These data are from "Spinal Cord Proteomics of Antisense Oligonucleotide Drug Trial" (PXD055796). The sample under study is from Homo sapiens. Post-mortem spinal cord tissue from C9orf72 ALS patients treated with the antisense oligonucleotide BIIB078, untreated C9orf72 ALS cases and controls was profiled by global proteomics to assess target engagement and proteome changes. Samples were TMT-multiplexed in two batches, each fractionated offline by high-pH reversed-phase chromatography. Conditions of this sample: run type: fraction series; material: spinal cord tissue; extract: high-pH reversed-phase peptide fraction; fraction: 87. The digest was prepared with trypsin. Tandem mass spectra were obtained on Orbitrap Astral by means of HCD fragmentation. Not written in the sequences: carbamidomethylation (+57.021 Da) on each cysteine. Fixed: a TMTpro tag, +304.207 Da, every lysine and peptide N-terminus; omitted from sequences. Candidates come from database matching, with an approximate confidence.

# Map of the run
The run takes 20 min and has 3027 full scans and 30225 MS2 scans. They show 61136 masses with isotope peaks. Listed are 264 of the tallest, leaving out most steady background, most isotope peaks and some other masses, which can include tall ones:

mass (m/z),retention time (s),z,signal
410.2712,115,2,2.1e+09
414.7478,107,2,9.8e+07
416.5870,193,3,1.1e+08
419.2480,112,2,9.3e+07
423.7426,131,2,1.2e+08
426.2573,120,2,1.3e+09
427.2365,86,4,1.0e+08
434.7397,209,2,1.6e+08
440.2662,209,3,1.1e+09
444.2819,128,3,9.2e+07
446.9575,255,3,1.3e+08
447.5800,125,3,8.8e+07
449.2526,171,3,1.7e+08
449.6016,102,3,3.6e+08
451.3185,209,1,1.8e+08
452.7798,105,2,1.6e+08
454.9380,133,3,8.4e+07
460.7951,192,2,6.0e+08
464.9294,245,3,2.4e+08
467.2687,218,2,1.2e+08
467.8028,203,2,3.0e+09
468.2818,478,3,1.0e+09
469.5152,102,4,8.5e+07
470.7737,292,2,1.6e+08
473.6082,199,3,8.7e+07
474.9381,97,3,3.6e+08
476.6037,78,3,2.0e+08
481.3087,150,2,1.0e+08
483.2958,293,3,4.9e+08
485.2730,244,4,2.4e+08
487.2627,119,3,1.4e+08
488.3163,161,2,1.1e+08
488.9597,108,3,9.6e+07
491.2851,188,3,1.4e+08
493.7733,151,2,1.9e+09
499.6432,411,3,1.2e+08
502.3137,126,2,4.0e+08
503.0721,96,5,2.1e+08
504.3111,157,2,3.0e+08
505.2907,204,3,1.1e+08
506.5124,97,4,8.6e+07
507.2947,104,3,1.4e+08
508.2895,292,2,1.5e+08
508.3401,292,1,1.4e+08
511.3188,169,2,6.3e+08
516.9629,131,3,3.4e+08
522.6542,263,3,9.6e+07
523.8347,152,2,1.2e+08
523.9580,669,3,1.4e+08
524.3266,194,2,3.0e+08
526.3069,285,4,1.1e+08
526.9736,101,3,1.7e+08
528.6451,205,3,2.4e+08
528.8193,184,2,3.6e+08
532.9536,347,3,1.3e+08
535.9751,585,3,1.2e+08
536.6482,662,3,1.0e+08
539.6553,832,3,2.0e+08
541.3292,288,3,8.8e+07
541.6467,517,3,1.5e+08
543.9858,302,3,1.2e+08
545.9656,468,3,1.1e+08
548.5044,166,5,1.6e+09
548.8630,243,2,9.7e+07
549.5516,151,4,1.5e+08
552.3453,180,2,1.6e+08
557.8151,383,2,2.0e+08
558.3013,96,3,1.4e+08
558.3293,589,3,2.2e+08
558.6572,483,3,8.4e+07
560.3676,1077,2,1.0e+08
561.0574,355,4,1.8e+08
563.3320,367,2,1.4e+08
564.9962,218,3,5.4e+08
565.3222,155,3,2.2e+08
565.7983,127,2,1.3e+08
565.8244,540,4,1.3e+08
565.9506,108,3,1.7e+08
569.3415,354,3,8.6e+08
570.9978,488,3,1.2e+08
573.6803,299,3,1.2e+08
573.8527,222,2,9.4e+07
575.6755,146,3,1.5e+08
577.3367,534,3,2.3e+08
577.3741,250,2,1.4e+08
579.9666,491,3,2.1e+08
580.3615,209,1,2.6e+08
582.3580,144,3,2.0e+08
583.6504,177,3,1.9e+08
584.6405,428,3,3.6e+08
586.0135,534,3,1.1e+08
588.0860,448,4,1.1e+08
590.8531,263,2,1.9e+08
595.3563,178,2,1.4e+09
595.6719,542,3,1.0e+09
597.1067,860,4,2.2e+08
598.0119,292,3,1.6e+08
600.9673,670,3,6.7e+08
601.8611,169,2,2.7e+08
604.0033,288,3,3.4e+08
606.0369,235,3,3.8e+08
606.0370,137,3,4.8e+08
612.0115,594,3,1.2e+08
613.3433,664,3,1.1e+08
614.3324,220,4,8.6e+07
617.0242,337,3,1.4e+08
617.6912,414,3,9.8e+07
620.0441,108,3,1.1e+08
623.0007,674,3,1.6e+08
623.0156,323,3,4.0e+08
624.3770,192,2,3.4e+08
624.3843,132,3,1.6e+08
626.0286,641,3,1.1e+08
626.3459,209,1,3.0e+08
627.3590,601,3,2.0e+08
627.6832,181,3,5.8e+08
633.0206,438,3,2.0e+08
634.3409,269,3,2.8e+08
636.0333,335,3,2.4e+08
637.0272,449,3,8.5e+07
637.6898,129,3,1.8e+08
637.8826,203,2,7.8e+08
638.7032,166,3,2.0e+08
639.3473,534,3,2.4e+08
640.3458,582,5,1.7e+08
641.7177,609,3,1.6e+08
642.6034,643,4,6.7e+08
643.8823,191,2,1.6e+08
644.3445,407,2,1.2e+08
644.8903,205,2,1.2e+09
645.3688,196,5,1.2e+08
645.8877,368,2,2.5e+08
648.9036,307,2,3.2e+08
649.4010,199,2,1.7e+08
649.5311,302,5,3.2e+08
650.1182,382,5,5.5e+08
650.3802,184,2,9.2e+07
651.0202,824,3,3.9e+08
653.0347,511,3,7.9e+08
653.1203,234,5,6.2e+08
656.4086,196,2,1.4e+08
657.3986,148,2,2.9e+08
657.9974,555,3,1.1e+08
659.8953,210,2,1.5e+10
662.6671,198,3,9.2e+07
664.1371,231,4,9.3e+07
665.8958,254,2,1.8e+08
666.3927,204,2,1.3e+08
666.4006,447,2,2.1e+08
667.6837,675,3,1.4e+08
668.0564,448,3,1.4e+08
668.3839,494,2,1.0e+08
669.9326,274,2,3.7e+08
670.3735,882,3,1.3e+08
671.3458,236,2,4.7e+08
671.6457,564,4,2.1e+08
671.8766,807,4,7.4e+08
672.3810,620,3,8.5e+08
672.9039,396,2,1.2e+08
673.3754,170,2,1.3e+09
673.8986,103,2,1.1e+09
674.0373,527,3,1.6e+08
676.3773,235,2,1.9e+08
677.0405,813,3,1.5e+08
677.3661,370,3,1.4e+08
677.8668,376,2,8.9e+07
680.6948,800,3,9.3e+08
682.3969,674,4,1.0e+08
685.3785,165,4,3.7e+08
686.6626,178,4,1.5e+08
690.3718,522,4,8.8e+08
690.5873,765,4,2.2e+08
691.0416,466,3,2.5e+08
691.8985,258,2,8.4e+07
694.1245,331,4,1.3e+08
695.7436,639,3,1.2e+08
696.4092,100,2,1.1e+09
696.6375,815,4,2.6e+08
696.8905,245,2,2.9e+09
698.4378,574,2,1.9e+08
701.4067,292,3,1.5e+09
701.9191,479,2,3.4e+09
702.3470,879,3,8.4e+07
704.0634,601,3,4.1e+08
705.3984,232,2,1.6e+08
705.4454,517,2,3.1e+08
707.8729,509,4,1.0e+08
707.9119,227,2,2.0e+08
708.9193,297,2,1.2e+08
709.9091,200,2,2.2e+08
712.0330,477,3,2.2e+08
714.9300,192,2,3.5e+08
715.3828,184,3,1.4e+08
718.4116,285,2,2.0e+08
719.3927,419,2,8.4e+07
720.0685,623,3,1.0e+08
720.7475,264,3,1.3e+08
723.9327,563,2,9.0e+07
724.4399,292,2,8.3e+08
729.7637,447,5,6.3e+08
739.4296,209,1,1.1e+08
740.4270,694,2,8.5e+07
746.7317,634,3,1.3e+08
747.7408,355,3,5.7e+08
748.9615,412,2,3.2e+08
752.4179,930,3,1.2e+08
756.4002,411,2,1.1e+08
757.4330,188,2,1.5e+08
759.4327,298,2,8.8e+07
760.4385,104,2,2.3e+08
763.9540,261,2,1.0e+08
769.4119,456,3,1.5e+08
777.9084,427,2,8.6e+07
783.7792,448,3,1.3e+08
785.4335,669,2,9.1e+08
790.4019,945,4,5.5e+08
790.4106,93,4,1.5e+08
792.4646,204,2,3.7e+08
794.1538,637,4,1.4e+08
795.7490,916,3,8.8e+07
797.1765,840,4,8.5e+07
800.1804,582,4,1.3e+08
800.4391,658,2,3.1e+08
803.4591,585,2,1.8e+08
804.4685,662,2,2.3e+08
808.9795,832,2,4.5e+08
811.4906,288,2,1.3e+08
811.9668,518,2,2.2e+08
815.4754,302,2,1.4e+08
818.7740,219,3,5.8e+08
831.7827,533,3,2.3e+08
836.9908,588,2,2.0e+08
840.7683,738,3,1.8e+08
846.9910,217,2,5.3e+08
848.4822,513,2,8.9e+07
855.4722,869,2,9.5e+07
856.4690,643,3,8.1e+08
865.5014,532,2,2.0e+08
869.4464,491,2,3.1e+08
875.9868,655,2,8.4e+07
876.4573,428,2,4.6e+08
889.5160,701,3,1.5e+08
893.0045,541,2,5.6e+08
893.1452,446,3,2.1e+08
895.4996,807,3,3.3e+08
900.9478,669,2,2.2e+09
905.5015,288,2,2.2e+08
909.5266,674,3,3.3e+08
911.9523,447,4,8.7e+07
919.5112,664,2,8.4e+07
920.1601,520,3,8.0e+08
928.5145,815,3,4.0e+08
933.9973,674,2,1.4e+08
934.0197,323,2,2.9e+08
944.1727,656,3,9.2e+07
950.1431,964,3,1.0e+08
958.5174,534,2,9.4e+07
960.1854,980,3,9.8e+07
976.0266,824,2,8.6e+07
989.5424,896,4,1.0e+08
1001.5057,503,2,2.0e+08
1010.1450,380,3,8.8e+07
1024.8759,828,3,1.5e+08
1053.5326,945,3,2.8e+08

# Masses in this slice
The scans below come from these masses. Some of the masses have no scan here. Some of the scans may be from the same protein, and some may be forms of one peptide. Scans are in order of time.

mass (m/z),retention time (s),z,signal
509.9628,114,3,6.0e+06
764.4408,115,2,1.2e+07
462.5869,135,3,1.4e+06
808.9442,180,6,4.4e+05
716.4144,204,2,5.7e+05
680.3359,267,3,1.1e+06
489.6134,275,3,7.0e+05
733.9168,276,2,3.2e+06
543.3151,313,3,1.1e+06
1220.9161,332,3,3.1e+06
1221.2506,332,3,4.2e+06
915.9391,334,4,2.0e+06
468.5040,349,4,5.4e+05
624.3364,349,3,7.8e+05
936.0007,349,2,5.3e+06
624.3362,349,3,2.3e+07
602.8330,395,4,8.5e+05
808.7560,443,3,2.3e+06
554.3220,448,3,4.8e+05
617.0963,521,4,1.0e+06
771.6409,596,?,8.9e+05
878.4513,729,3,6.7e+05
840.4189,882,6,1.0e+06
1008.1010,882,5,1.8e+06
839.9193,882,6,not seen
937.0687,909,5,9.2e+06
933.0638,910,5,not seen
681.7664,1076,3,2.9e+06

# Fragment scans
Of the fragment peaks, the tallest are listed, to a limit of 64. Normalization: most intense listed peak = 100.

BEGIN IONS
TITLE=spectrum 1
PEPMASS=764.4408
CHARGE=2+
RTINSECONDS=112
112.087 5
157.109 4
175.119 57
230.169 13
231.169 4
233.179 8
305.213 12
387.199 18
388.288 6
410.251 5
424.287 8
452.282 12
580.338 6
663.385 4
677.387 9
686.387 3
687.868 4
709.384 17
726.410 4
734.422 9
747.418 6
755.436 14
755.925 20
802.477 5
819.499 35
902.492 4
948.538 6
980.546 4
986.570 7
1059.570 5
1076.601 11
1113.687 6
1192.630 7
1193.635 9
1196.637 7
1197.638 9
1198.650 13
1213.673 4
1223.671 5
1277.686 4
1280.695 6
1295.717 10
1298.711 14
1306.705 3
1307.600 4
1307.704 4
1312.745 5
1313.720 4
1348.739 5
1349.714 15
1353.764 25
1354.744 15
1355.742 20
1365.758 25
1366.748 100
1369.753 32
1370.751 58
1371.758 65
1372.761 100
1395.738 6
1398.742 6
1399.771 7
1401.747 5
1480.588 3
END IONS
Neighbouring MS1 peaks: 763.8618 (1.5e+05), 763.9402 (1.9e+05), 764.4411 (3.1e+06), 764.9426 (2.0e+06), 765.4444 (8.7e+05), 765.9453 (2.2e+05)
First choice: FQEKPDR
How sure: 98%
Protein: Secernin-1 (SCRN1, Q12765)
Fragment assignments:
y1: 175.119
y3: 387.199
y4: 819.499
y4 2+: 410.251
y5: 948.538
y6: 1076.601
b1: 452.282
b2: 580.338
b3: 709.384
b6: 1353.764
b6 2+: 677.387
y1-H2O: 157.109
y4-NH3: 802.477
y6-NH3: 1059.570
a1: 424.287
precursor-H2O 2+: 755.436
precursor-NH3 2+: 755.925
immonium R-NH3: 112.087
whole tag: 305.213

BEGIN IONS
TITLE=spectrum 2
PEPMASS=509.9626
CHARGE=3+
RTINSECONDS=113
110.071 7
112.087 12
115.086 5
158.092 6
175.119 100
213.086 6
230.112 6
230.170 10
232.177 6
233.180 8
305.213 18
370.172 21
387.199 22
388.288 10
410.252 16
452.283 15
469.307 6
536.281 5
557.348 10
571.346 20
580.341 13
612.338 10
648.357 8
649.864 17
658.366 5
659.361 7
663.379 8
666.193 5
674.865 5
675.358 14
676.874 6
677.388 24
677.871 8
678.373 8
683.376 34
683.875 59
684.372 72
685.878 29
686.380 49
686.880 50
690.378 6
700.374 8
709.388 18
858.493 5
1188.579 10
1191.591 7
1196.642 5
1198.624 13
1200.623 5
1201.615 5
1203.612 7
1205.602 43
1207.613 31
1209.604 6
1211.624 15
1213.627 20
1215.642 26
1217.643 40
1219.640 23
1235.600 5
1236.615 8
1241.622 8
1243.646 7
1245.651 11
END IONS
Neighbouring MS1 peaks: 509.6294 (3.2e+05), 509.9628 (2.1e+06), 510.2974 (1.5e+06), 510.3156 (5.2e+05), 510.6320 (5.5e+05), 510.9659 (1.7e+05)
The same neutral mass as scan 1, at another charge and at about the same time. The peaks in common include scan 1's b1, b2, b3, b6 2+, y1, y3 and y4 2+.
First choice: FQEKPDR
How sure: 99%
Protein: Secernin-1 (SCRN1, Q12765)
Fragment assignments:
y1: 175.119
y3: 387.199
y4 2+: 410.252
b1: 452.283
b2: 580.341
b3: 709.388
b4 2+: 571.346
b6 2+: 677.388
y1-NH3: 158.092
y3-NH3: 370.172
immonium R-NH3: 112.087
whole tag: 305.213

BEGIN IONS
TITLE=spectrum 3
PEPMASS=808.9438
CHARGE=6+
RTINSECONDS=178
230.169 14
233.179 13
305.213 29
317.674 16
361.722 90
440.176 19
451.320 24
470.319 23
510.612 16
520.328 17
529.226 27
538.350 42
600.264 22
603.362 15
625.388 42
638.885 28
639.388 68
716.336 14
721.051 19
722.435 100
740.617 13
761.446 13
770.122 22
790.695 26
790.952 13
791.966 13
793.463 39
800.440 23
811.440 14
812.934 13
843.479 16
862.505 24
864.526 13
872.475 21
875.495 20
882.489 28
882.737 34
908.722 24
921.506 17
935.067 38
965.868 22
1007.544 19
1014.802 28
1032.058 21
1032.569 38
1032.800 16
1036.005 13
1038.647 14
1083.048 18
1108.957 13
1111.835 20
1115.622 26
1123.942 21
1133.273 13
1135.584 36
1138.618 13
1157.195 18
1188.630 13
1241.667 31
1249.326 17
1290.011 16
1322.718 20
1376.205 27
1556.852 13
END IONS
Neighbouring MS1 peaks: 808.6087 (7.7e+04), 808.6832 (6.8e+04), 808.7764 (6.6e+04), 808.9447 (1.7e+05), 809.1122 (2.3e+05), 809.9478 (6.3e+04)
First choice: KTEAPAAPAAQETKSDGAPASDSKPGSSEAAPSSK isolated at M+1
How sure: 60%
Protein: Brain acid soluble protein 1 (BASP1, P80723), if the peptide is right
Fragment assignments:
y1: 451.320
y2: 538.350
y3: 625.388
y4: 722.435
y4 2+: 361.722
y5: 793.463
y6: 864.526
b4: 1038.647
b7 2+: 639.388
internal PGSSEA: 529.226
whole tag: 305.213

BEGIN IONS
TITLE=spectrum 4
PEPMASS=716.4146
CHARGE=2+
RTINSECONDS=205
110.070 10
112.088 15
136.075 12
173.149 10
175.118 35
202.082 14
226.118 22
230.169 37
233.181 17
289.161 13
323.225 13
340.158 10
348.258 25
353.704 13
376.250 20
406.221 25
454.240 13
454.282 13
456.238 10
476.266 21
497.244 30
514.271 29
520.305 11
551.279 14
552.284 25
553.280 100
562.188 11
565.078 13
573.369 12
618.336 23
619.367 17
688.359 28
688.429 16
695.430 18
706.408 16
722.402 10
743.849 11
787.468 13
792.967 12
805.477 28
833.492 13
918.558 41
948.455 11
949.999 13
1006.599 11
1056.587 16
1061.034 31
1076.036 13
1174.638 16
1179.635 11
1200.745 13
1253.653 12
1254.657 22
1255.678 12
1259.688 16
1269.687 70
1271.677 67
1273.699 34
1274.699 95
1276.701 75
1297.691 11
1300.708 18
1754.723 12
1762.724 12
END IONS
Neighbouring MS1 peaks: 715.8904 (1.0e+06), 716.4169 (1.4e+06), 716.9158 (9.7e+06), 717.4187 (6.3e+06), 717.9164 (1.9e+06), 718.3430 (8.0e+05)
First choice: ASGVSVLPQNR
How sure: 99%
Protein: Secernin-1 (SCRN1, Q12765)
Fragment assignments:
y1: 175.118
y2: 289.161
y4: 514.271
y10: 1056.587
b1: 376.250
b3: 520.305
b4: 619.367
b5: 706.408
b6: 805.477
b7: 918.558
y4-NH3: 497.244
y9-H2O 2+: 476.266
b6-H2O: 787.468
a1: 348.258
internal PQN: 340.158
immonium R-NH3: 112.088

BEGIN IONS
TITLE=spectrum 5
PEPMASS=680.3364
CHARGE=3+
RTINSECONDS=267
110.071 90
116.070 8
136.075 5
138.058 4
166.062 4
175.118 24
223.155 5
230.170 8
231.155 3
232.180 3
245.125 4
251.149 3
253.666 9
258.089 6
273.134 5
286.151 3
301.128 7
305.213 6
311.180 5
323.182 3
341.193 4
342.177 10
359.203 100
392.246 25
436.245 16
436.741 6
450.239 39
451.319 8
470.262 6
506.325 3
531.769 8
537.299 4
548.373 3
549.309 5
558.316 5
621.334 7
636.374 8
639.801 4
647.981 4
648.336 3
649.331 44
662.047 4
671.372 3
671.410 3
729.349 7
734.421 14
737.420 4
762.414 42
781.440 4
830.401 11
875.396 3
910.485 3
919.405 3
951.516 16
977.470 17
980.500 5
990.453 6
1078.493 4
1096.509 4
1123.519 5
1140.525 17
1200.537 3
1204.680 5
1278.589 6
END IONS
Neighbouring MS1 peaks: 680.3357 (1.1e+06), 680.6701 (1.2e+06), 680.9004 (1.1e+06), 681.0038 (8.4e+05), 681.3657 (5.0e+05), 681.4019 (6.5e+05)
First choice: SPCIHYFTGTPDPSR
How sure: 99%
Protein: Secernin-1 (SCRN1, Q12765)
Fragment assignments:
y1: 175.118
y3: 359.203
y7: 729.349
y8: 830.401
y9: 977.470
y10: 1140.525
b1: 392.246
b3: 649.331
b4: 762.414
b5 2+: 450.239
b6 2+: 531.769
y2-NH3: 245.125
y3-H2O: 341.193
y3-NH3: 342.177
y10-NH3: 1123.519
a3: 621.334
a4: 734.421
internal IH-CO: 223.155
internal IH: 251.149
internal PC: 258.089
internal HY-CO: 273.134
internal HY: 301.128
immonium H: 110.071
immonium Y: 136.075
whole tag: 305.213

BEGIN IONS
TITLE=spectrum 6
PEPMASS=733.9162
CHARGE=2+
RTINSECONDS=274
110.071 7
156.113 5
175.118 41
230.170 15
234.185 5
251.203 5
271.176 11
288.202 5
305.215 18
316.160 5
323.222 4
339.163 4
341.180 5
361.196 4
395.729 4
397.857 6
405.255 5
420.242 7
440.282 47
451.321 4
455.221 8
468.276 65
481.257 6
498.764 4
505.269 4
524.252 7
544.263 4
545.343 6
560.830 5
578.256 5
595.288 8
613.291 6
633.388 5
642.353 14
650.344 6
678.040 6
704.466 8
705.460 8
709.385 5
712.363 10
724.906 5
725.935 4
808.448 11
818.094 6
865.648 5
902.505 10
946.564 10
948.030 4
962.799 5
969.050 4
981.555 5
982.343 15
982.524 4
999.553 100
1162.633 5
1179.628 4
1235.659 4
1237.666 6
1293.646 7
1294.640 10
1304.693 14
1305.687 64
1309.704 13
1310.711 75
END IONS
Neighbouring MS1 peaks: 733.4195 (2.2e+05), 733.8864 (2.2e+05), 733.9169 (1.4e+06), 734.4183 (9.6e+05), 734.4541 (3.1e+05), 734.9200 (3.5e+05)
First choice: YPGSVNSAVLR
How sure: 99%
Protein: Neurofascin (NFASC, O94856)
Fragment assignments:
y1: 175.118
y2: 288.202
y5: 545.343
y9: 902.505
y10: 999.553
b1: 468.276
b4: 709.385
b5: 808.448
b9: 1179.628
y2-NH3: 271.176
y6-NH3: 642.353
y10-H2O: 981.555
y10-NH3: 982.524
a1: 440.282
precursor-H2O 2+: 724.906
internal PGSV: 341.180
internal PGSVN: 455.221
whole tag: 305.215

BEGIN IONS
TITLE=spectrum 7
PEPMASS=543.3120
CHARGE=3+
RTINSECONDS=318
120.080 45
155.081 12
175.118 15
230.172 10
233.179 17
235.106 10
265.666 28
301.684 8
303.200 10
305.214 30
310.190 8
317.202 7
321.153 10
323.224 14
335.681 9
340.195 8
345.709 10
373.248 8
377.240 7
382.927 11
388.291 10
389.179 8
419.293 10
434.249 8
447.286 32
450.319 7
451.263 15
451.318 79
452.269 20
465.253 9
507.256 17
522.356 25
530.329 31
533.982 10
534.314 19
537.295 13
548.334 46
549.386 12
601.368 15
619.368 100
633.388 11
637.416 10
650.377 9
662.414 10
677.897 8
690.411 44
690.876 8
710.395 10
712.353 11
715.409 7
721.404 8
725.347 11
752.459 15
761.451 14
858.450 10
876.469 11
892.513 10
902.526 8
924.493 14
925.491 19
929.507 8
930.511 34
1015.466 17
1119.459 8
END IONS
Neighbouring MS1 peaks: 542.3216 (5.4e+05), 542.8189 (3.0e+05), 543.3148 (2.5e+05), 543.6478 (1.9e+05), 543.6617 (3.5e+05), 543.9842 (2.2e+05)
First choice: AATAAADFT[Dehydrated]AK
How sure: 90%
Protein: Serine-threonine kinase receptor-associated protein (STRAP, Q9Y3F4)
Fragment assignments:
y1: 451.318
y2: 522.356
y3 2+: 303.200
y4: 752.459
y5 2+: 434.249
b2: 447.286
b3: 548.334
b4: 619.368
b5: 690.411
b6: 761.451
b7: 876.469
b3-H2O: 530.329
b4-H2O: 601.368
b7-H2O: 858.450
a2: 419.293
a5: 662.414
internal T[Dehydrated]A: 155.081
immonium F: 120.080
whole tag: 305.214

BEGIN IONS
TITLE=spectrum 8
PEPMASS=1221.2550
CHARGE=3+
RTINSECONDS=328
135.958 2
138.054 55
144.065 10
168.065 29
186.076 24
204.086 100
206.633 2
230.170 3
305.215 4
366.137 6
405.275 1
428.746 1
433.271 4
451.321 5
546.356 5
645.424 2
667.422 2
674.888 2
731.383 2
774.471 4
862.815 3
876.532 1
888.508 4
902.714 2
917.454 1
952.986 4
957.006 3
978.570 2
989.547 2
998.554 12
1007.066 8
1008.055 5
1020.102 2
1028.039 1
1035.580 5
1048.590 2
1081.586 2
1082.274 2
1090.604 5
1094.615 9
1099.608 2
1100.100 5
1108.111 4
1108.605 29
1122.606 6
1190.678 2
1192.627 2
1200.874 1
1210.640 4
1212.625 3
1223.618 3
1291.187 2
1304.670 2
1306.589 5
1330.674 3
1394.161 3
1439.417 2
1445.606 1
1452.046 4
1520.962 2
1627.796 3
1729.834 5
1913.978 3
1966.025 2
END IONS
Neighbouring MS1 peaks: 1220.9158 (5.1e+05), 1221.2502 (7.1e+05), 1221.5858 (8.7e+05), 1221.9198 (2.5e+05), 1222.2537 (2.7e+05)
First choice: QIVENFSPNQTK, glycosylated (about 1648 Da of glycan, composition uncertain), taking the precursor as the M+1 isotope peak
How sure: 90%
Protein: Neurofascin (NFASC, O94856)
Fragment assignments:
y1: 451.321
b1: 433.271
b2: 546.356
b3: 645.424
b4: 774.471
b5: 888.508
b6: 1035.580
b7: 1122.606
y7-NH3: 1108.605
a1: 405.275
a7: 1094.615
ox HexNAc fragment: 138.054
ox HexNAc fragment: 144.065
ox HexNAc-2H2O: 168.065
ox HexNAc-H2O: 186.076
ox HexNAc: 204.086
ox HexHexNAc: 366.137
Y0 2+: 1007.066
Y3 2+: 1291.187
whole tag: 305.215

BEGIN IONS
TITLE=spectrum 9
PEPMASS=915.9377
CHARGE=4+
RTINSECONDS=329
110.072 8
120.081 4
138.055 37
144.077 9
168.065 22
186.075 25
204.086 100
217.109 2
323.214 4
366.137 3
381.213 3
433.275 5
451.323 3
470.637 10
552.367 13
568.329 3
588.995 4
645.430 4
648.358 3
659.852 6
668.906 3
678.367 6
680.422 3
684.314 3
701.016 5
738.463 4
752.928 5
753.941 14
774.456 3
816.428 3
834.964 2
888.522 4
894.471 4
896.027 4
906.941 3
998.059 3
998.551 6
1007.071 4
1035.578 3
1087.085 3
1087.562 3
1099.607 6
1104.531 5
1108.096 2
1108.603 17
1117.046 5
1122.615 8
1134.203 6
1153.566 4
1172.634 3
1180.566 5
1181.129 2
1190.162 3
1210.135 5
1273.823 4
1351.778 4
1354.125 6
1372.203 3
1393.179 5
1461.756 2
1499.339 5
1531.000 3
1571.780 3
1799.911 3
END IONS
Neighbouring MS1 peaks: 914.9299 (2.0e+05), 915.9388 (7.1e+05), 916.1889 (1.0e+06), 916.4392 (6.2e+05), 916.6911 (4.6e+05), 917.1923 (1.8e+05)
First choice: QIVENFSPNQTK with an N-glycan of about 1648 Da, composition not settled
How sure: 90%
Protein: Neurofascin (NFASC, O94856)
Fragment assignments:
y1: 451.323
y2: 552.367
y3: 680.422
b1: 433.275
b3: 645.430
b4: 774.456
b5: 888.522
b6: 1035.578
b7: 1122.615
b10: 1461.756
y7-NH3: 1108.603
ox HexNAc fragment: 138.055
ox HexNAc-2H2O: 168.065
ox HexNAc-H2O: 186.075
ox HexNAc: 204.086
ox HexHexNAc: 366.137
Y0 2+: 1007.071
Y2 2+: 1210.135
Y4 2+: 1372.203
immonium F: 120.081

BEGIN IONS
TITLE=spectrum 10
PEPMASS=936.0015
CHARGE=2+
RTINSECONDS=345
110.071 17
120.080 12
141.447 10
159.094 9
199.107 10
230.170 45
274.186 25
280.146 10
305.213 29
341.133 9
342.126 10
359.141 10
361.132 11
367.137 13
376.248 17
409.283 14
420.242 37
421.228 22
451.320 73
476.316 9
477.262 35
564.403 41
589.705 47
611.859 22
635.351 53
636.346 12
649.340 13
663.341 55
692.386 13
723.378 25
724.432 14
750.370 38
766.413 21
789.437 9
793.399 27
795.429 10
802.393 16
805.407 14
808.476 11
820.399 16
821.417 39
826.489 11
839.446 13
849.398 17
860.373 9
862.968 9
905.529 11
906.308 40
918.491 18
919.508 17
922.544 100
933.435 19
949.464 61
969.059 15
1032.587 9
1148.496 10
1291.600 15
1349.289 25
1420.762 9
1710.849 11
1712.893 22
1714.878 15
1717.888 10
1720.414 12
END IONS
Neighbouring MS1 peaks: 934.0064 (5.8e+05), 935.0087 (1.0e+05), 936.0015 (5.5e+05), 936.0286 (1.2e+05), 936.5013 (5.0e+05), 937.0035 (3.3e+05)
First choice: DGWSAQPTCIK
How sure: 99%
Protein: Complement factor H (CFH, P08603)
Fragment assignments:
y1: 451.320
y2: 564.403
y3: 724.432
y5: 922.544
b1: 420.242
b2: 477.262
b3: 663.341
b4: 750.370
b5: 821.417
b6: 949.464
y6-H2O: 1032.587
a3: 635.351
internal PT: 199.107
immonium W: 159.094
whole tag: 305.213

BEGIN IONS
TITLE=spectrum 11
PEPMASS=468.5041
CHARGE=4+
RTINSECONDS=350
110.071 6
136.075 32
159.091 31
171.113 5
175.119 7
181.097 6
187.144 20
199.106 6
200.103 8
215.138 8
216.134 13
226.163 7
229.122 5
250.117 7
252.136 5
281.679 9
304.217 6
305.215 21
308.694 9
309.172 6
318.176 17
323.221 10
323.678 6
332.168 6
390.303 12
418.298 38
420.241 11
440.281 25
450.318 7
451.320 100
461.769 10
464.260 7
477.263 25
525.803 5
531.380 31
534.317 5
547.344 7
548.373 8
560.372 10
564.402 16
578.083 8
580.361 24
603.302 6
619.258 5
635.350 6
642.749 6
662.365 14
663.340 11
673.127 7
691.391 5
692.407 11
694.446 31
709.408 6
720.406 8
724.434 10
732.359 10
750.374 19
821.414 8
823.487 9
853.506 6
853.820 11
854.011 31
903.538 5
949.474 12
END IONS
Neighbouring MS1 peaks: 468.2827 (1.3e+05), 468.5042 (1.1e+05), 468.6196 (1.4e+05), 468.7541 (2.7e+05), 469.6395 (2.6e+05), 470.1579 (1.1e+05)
Same neutral mass as scan 10, at another charge and at about the same time. Recurring here: scan 10's b2, b3, b4, b5, b6, y1, y2 and y3.
First choice: DGWSAQPTCIK
How sure: 99%
Protein: Complement factor H (CFH, P08603)
Fragment assignments:
y1: 451.320
y1 2+: 226.163
y2: 564.402
y3: 724.434
y5 2+: 461.769
y6 2+: 525.803
b1: 420.241
b2: 477.263
b3: 663.340
b4: 750.374
b5: 821.414
b6: 949.474
b4-H2O: 732.359
a3: 635.350
immonium W: 159.091
whole tag: 305.215

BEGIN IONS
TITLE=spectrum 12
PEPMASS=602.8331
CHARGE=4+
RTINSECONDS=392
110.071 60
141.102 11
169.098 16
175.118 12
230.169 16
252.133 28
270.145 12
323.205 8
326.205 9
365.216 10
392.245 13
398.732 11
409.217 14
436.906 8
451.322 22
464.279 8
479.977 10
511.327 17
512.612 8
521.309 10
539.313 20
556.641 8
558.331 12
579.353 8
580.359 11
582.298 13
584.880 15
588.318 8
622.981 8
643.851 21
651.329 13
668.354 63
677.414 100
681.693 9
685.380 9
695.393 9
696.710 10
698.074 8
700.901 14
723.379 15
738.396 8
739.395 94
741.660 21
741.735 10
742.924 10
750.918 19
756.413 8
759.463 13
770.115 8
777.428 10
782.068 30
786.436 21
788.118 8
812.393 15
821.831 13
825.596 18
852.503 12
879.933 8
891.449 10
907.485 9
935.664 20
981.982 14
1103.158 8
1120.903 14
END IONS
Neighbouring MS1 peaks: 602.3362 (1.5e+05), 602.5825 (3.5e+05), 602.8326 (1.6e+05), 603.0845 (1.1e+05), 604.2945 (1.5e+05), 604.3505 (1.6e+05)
First choice: SFEAPATINSASLHPEK isolated at M+1
How sure: 99%
Protein: Serine-threonine kinase receptor-associated protein (STRAP, Q9Y3F4)
Fragment assignments:
y1: 451.322
y2: 580.359
y3: 677.414
y5 2+: 464.279
y9 2+: 643.851
y11 2+: 750.918
y12 2+: 786.436
b1: 392.245
b2: 539.313
b3: 668.354
b4: 739.395
b6: 907.485
y4-H2O 2+: 398.732
y12-H2O 2+: 777.428
internal AP-CO: 141.102
internal AP: 169.098
internal PAT-H2O: 252.133
internal PAT: 270.145
internal ASLH: 409.217
immonium H: 110.071

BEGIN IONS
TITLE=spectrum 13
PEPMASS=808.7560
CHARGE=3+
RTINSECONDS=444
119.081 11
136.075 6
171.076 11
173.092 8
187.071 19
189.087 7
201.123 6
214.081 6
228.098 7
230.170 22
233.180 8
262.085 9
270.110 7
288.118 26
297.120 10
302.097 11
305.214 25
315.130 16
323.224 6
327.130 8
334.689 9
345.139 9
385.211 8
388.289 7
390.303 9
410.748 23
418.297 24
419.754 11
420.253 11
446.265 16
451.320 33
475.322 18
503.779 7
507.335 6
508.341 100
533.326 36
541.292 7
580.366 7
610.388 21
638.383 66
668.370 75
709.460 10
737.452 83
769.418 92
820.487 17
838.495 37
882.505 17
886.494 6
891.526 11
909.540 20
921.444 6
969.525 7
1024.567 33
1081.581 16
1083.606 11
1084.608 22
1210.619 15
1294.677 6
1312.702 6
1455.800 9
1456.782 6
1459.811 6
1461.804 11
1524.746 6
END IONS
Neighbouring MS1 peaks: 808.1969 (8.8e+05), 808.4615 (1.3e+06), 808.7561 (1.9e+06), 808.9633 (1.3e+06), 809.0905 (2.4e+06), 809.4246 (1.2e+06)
First choice: LGYVTADGETSGSITCGK
How sure: 99%
Protein: Complement factor H (CFH, P08603)
Fragment assignments:
y1: 451.320
y2: 508.341
y3: 668.370
y3 2+: 334.689
y4: 769.418
y4 2+: 385.211
y5: 882.505
y6: 969.525
b1: 418.297
b2: 475.322
b3: 638.383
b4: 737.452
b5: 838.495
b6: 909.540
b7: 1024.567
b8: 1081.581
b9: 1210.619
b5-H2O: 820.487
b6-H2O: 891.526
b13-H2O: 1524.746
a1: 390.303
a3: 610.388
a4: 709.460
internal TS-H2O: 171.076
internal TA: 173.092
internal AD: 187.071
internal TS: 189.087
internal VT: 201.123
internal TC: 262.085
internal TAD-H2O: 270.110
internal TAD: 288.118
internal DGE: 302.097
internal TADG: 345.139
immonium Y: 136.075
whole tag: 305.214

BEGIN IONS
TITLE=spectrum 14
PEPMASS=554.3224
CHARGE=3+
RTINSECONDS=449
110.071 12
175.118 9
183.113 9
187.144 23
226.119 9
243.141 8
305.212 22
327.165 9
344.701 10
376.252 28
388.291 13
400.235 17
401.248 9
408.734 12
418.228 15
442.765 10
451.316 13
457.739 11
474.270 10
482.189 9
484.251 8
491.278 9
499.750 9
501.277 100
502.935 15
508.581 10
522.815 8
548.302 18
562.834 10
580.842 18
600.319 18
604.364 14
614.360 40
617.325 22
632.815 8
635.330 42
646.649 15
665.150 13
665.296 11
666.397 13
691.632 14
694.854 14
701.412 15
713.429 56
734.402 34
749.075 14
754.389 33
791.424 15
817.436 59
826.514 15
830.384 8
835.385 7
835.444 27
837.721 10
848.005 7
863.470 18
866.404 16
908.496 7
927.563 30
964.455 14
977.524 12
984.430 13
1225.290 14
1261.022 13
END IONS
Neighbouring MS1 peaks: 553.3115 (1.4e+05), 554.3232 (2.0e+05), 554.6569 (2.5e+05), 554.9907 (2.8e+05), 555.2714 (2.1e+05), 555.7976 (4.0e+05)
First choice: ADGSVTLVLPQTR
How sure: 99%
Protein: Metallo-beta-lactamase domain-containing protein 1 (MBLAC1, A4D2B0)
Fragment assignments:
y1: 175.118
y4: 501.277
y5: 614.360
y6: 713.429
y7: 826.514
y8: 927.563
b1: 376.252
b2: 491.278
b3: 548.302
b4: 635.330
b5: 734.402
b6: 835.444
y4-NH3: 484.251
b4-H2O: 617.325
b6-H2O: 817.436
internal PQ: 226.119
internal PQT: 327.165
whole tag: 305.212

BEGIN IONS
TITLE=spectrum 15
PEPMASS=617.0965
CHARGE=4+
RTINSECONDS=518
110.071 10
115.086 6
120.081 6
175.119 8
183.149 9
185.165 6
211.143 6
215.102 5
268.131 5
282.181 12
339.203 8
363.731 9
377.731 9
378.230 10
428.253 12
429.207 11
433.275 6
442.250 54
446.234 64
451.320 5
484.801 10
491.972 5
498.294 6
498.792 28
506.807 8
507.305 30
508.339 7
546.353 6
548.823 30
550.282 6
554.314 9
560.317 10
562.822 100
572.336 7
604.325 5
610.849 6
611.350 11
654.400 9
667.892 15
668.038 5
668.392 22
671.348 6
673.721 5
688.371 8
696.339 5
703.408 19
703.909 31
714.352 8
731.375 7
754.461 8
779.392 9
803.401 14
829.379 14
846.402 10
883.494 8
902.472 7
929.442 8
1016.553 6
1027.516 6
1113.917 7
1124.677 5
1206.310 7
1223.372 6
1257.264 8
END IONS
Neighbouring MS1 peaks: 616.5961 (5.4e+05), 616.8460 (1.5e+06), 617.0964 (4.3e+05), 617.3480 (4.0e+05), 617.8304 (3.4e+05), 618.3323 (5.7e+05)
First choice: GKMSAEEQLERM[Oxidation]K
How sure: 75%
Protein: Pleckstrin homology domain-containing family A member 7 (PLEKHA7, Q6IQ23), if the peptide is right
Fragment assignments:
y1: 451.320
y3: 754.461
y3 2+: 377.731
y4: 883.494
y4 2+: 442.250
y5 2+: 498.792
y6 2+: 562.822
b4 2+: 506.807
y6-NH3 2+: 554.314
b4-NH3 2+: 498.294

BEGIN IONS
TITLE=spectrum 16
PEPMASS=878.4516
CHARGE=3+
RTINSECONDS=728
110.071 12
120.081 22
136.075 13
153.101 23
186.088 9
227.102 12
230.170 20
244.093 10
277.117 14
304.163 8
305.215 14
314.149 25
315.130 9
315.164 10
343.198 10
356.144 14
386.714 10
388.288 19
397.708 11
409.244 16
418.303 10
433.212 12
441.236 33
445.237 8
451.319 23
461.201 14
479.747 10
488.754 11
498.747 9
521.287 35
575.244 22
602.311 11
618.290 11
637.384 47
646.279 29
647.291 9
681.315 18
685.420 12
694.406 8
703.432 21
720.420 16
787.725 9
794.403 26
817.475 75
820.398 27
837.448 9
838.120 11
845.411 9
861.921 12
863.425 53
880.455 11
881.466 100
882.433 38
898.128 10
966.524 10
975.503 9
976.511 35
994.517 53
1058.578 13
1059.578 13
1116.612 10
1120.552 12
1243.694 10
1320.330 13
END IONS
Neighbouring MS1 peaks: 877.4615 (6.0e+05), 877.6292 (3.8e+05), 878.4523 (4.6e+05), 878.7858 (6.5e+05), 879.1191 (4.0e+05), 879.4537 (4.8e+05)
First choice: TDCLSLPSFENAIPM[Oxidation]GEK
How sure: 90%
Protein: Complement factor H (CFH, P08603)
Fragment assignments:
y1: 451.319
y3: 637.384
y5: 881.466
y5 2+: 441.236
b2: 521.287
b3: 681.315
b4: 794.403
b6: 994.517
y4-CH4SO: 720.420
y5-CH4SO: 817.475
b5-H2O: 863.425
b6-H2O: 976.511
a6: 966.524
internal ENA: 315.130
internal PSFE: 461.201
internal PSFEN: 575.244
internal PSFENA: 646.279
immonium F: 120.081
whole tag: 305.215

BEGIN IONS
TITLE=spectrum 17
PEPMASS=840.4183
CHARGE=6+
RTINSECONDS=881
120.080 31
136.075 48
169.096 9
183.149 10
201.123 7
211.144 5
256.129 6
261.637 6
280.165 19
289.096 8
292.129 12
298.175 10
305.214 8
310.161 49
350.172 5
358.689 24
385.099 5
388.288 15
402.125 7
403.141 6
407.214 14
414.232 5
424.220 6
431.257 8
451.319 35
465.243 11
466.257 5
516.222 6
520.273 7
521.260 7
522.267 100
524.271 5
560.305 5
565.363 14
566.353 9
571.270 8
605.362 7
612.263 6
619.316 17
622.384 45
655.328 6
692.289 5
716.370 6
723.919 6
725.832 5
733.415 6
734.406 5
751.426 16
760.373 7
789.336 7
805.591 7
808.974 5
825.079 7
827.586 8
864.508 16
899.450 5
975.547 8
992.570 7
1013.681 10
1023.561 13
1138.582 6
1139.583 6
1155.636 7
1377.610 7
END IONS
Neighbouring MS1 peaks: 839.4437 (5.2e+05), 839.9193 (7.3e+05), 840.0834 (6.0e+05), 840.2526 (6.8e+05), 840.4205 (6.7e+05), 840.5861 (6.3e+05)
First choice: CGPPPPIDNGDITSFPLSVYAPASSVEYQCQNLYQLEGNK isolated at M+3
How sure: 75%
Could also be: CGPPPPIDNGDITSFPLSVYAPASSVEYQCQN[Deamidated]LYQLEGNK isolated at M+2 [5%]
A deamidated peptide is hard to tell from a heavier isotope of the unmodified one.
Protein: Complement factor H (CFH, P08603) (or a close relative)
Fragment assignments (best match):
y1: 451.319
y2: 565.363
y3: 622.384
y4: 751.426
y5: 864.508
y6: 992.570
y7: 1155.636
b1: 465.243
b2: 522.267
b3: 619.316
b4: 716.370
b7: 1023.561
b8: 1138.582
y3-NH3: 605.362
y4-H2O: 733.415
y4-NH3: 734.406
y6-NH3: 975.547
internal AP: 169.096
internal PI-CO: 183.149
internal LS: 201.123
internal PI: 211.144
internal PAS: 256.129
internal PLS-H2O: 280.165
internal QC: 289.096
internal YQ: 292.129
internal PLS: 298.175
internal SVY: 350.172
internal DNGD: 402.125
internal CQN: 403.141
internal CQNL: 516.222
internal PPPID: 520.273
internal PLSVY: 560.305
internal PASSVE: 571.270
internal PIDNGD: 612.263
immonium F: 120.080
immonium Y: 136.075
whole tag: 305.214
b8 isotope: 1139.583

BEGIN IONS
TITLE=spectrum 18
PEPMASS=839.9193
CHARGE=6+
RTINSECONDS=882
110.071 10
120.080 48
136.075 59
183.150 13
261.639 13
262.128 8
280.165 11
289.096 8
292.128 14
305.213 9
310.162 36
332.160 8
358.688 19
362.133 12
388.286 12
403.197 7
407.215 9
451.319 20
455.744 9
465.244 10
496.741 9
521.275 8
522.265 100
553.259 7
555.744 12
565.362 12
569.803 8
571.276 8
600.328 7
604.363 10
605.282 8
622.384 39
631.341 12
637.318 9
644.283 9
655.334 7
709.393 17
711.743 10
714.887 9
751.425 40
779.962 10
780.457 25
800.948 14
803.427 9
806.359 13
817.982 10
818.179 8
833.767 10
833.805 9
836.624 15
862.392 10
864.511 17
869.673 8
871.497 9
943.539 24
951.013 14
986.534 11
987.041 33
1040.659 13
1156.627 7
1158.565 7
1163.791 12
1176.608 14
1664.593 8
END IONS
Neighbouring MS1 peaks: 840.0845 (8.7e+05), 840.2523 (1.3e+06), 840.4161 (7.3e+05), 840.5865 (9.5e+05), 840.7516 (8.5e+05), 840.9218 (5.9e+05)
First choice: CGPPPPIDNGDITSFPLSVYAPASSVEYQCQNLYQLEGNK
How sure: 60%
Protein: Complement factor H (CFH, P08603) (or a close relative), if the peptide is right
Fragment assignments:
y1: 451.319
y2: 565.362
y3: 622.384
y4: 751.425
y5: 864.511
b1: 465.244
b2: 522.265
y7-NH3 2+: 569.803
internal SFP: 332.160
internal YAPA: 403.197
internal PLSVYA: 631.341
immonium F: 120.080
immonium Y: 136.075
whole tag: 305.213

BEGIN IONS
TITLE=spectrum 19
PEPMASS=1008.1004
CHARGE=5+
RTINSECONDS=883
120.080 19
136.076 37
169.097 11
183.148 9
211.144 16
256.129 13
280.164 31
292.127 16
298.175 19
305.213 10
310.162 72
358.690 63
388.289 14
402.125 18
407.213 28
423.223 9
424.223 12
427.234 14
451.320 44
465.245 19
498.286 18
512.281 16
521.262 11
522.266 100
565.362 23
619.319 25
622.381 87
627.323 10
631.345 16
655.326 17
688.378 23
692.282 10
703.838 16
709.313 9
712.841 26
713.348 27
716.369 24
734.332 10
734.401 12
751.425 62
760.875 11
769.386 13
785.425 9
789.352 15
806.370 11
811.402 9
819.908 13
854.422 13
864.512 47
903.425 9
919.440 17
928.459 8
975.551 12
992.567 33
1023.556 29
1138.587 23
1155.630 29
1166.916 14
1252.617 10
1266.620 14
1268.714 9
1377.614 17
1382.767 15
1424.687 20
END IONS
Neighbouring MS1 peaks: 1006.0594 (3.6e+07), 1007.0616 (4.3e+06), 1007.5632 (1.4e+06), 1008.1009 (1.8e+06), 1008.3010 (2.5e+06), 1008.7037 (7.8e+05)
First choice: CGPPPPIDNGDITSFPLSVYAPASSVEYQCQNLYQLEGNK isolated at M+2
How sure: 90%
Protein: Complement factor H (CFH, P08603) (or a close relative)
Fragment assignments:
y1: 451.320
y2: 565.362
y3: 622.381
y4: 751.425
y5: 864.512
y6: 992.567
y7: 1155.630
y8: 1268.714
y9: 1382.767
y19 2+: 1266.620
b1: 465.245
b2: 522.266
b3: 619.319
b4: 716.369
b7: 1023.556
b8: 1138.587
b11: 1424.687
y4-NH3: 734.401
a4: 688.378
internal AP: 169.097
internal PI-CO: 183.148
internal PI: 211.144
internal PAS: 256.129
internal PLS-H2O: 280.164
internal YQ: 292.127
internal PLS: 298.175
internal DNGD: 402.125
internal PPID: 423.223
internal PLSVYA: 631.345
immonium F: 120.080
immonium Y: 136.076
whole tag: 305.213

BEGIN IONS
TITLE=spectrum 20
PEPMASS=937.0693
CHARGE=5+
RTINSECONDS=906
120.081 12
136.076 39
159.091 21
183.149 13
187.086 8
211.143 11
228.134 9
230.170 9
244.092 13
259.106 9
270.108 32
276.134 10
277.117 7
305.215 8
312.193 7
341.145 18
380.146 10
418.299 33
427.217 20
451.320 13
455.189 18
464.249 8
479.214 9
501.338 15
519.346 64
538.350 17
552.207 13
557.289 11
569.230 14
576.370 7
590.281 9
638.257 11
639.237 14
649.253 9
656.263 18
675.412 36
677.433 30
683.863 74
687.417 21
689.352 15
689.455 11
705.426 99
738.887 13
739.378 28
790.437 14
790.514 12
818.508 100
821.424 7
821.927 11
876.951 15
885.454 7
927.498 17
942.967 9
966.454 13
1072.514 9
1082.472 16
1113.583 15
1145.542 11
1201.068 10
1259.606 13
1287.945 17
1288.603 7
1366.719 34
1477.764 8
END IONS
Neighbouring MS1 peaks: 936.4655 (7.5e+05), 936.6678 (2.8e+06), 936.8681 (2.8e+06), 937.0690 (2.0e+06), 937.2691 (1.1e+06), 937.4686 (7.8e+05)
First choice: LTWIPGDANNSPITDYVVQFEEDQFQPGVWHDHSK isolated at M+3
How sure: 85%
Protein: Neurofascin (NFASC, O94856)
Fragment assignments:
y1: 451.320
y2: 538.350
y3: 675.412
y4: 790.437
y5: 927.498
y5 2+: 464.249
y6: 1113.583
y6 2+: 557.289
y9: 1366.719
y9 2+: 683.863
y11 2+: 821.424
y12 2+: 885.454
y13 2+: 942.967
y16 2+: 1145.542
b1: 418.299
b2: 519.346
b3: 705.426
b4: 818.508
y10-H2O 2+: 738.887
y10-NH3 2+: 739.378
y12-NH3 2+: 876.951
y17-NH3 2+: 1201.068
b2-H2O: 501.338
b3-H2O: 687.417
a3: 677.433
a4: 790.514
internal IP-CO: 183.149
internal IP: 211.143
internal VQ: 228.134
internal DQ: 244.092
internal FE-H2O: 259.106
internal PGD: 270.108
internal QF: 276.134
internal FE: 277.117
internal PIT: 312.193
internal PGDA: 341.145
internal TDY: 380.146
internal PITD: 427.217
internal PGDAN: 455.189
internal TDYV: 479.214
internal PGDANN: 569.230
internal PITDY: 590.281
internal PITDYV: 689.352
immonium F: 120.081
immonium Y: 136.076
immonium W: 159.091
whole tag: 305.215
y11 2+ isotope: 821.927

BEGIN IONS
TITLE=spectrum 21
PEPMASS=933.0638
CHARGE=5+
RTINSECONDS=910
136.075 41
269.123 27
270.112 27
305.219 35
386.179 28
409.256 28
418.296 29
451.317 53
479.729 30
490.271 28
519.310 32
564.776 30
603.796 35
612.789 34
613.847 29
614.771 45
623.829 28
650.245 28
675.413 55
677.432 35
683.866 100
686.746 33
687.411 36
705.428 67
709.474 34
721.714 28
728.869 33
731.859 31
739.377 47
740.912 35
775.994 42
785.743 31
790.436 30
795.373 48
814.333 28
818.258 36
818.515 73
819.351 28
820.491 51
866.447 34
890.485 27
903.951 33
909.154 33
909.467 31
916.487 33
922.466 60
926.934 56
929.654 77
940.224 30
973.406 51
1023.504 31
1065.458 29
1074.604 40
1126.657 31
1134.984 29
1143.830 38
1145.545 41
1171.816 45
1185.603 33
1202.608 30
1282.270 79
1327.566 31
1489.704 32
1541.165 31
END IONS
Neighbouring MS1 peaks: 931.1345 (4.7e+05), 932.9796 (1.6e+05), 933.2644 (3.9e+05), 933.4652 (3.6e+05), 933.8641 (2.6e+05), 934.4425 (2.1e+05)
First choice: LTWIPGDAN[Ammonia-loss]NSPITDYVVQFEEDQFQPGVWHDHSK
How sure: 15%
Could also be: LTWIPGDANN[Ammonia-loss]SPITDYVVQFEEDQFQPGVWHDHSK [15%]
The fragments leave the site open.
Protein: Neurofascin (NFASC, O94856), if the peptide is right
Fragment assignments (best match):
y1: 451.317
y3: 675.413
y4: 790.436
y9 2+: 683.866
y16 2+: 1145.545
b1: 418.296
b3: 705.428
b4: 818.515
y10-NH3 2+: 739.377
y22-NH3 2+: 1489.704
b3-H2O: 687.411
a3: 677.432
precursor-NH3 5+: 929.654
immonium Y: 136.075

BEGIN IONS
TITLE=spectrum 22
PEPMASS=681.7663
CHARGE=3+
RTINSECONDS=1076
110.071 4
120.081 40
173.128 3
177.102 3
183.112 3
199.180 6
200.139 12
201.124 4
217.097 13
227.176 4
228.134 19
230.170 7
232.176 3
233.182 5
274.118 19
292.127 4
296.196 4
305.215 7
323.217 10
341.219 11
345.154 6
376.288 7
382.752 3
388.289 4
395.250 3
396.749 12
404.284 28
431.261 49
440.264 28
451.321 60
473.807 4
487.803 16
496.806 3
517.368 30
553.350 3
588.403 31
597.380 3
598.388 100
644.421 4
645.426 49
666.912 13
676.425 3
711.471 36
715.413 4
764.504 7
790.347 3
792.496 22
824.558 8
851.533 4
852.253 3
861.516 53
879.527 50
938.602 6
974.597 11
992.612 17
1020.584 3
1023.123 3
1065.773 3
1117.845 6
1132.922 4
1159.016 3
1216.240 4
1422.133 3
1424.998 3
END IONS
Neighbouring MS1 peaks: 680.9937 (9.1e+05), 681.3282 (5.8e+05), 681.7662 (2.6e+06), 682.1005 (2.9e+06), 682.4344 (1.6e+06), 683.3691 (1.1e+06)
First choice: VIAGFSLLNLLFK
How sure: 99%
Protein: Synaptic vesicle membrane protein VAT-1 homolog-like (VAT1L, Q9HCJ6)
Fragment assignments:
y1: 451.321
y2: 598.388
y3: 711.471
y4: 824.558
y5: 938.602
b1: 404.284
b2: 517.368
b3: 588.403
b4: 645.426
b5: 792.496
b6: 879.527
b7: 992.612
b6-H2O: 861.516
b7-H2O: 974.597
a1: 376.288
a5: 764.504
a6: 851.533
internal SL-CO: 173.128
internal SL-H2O: 183.112
internal LL-CO: 199.180
internal LN-CO: 200.139
internal SL: 201.124
internal LL: 227.176
internal LN: 228.134
internal GFS-H2O: 274.118
internal GFS: 292.127
internal LLN: 341.219
immonium F: 120.081
whole tag: 305.215

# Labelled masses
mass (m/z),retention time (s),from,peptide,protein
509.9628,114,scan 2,FQEKPDR,SCRN1
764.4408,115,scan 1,FQEKPDR,SCRN1
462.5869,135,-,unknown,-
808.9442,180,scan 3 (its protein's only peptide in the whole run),KTEAPAAPAAQETKSDGAPASDSKPGSSEAAPSSK isolated at M+1 (uncertain),"BASP1, if the peptide is right (rests on one peptide)"
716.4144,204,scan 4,ASGVSVLPQNR,SCRN1
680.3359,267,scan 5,SPCIHYFTGTPDPSR,SCRN1
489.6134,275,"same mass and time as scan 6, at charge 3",YPGSVNSAVLR,NFASC
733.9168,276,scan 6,YPGSVNSAVLR,NFASC
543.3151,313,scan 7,AATAAADFT[Dehydrated]AK,STRAP
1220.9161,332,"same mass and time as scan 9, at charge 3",QIVENFSPNQTK plus an N-glycan near 1648 Da; its composition is open,NFASC
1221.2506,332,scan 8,"QIVENFSPNQTK carrying about 1648 Da of N-glycan of unsettled composition, taking the precursor as the M+1 isotope peak",NFASC
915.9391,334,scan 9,QIVENFSPNQTK carrying about 1648 Da of N-glycan of unsettled composition,NFASC
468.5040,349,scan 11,DGWSAQPTCIK,CFH
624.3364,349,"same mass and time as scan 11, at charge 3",DGWSAQPTCIK,CFH
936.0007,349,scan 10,DGWSAQPTCIK,CFH
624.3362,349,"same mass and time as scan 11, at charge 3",DGWSAQPTCIK,CFH
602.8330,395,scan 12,SFEAPATINSASLHPEK isolated at M+1,STRAP
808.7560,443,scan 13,LGYVTADGETSGSITCGK,CFH
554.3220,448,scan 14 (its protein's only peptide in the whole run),ADGSVTLVLPQTR,MBLAC1 (rests on one peptide)
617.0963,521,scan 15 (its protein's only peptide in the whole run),GKMSAEEQLERM[Oxidation]K (uncertain),"PLEKHA7, if the peptide is right (rests on one peptide)"
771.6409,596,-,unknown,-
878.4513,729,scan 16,TDCLSLPSFENAIPM[Oxidation]GEK,CFH
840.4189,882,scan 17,CGPPPPIDNGDITSFPLSVYAPASSVEYQCQNLYQLEGNK isolated at M+3 (uncertain),CFH (or a close relative)
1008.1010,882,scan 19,CGPPPPIDNGDITSFPLSVYAPASSVEYQCQNLYQLEGNK isolated at M+2,CFH (or a close relative)
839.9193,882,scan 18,CGPPPPIDNGDITSFPLSVYAPASSVEYQCQNLYQLEGNK (uncertain),"CFH (or a close relative), if the peptide is right"
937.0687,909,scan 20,LTWIPGDANNSPITDYVVQFEEDQFQPGVWHDHSK isolated at M+3,NFASC
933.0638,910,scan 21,LTWIPGDAN[Ammonia-loss]NSPITDYVVQFEEDQFQPGVWHDHSK (only a guess),"NFASC, if the peptide is right"
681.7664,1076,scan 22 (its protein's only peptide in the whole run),VIAGFSLLNLLFK,VAT1L (rests on one peptide)

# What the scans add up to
- Scans 1, 2, 4 and 5: 3 peptides of Secernin-1 (SCRN1, Q12765). These scans cover residues 276-286, 288-302 and 337-343 of its 414 residues.
- Scans 6, 8, 9 and 20: 3 peptides of Neurofascin (NFASC, O94856). These scans cover residues 646-691 and 980-991 of its 1347 residues. Scan 21 may belong here too.
- Scans 7 and 12: 2 peptides of Serine-threonine kinase receptor-associated protein (STRAP, Q9Y3F4). These scans cover residues 74-84 and 219-235 of its 350 residues.
- Scans 10, 11, 13, 16, 17 and 19: 4 peptides of Complement factor H (CFH, P08603). These scans cover residues 479-507, 987-1004 and 1109-1148 of its 1231 residues. 1 of the peptides could also come from a close relative. Scan 18 may belong here too.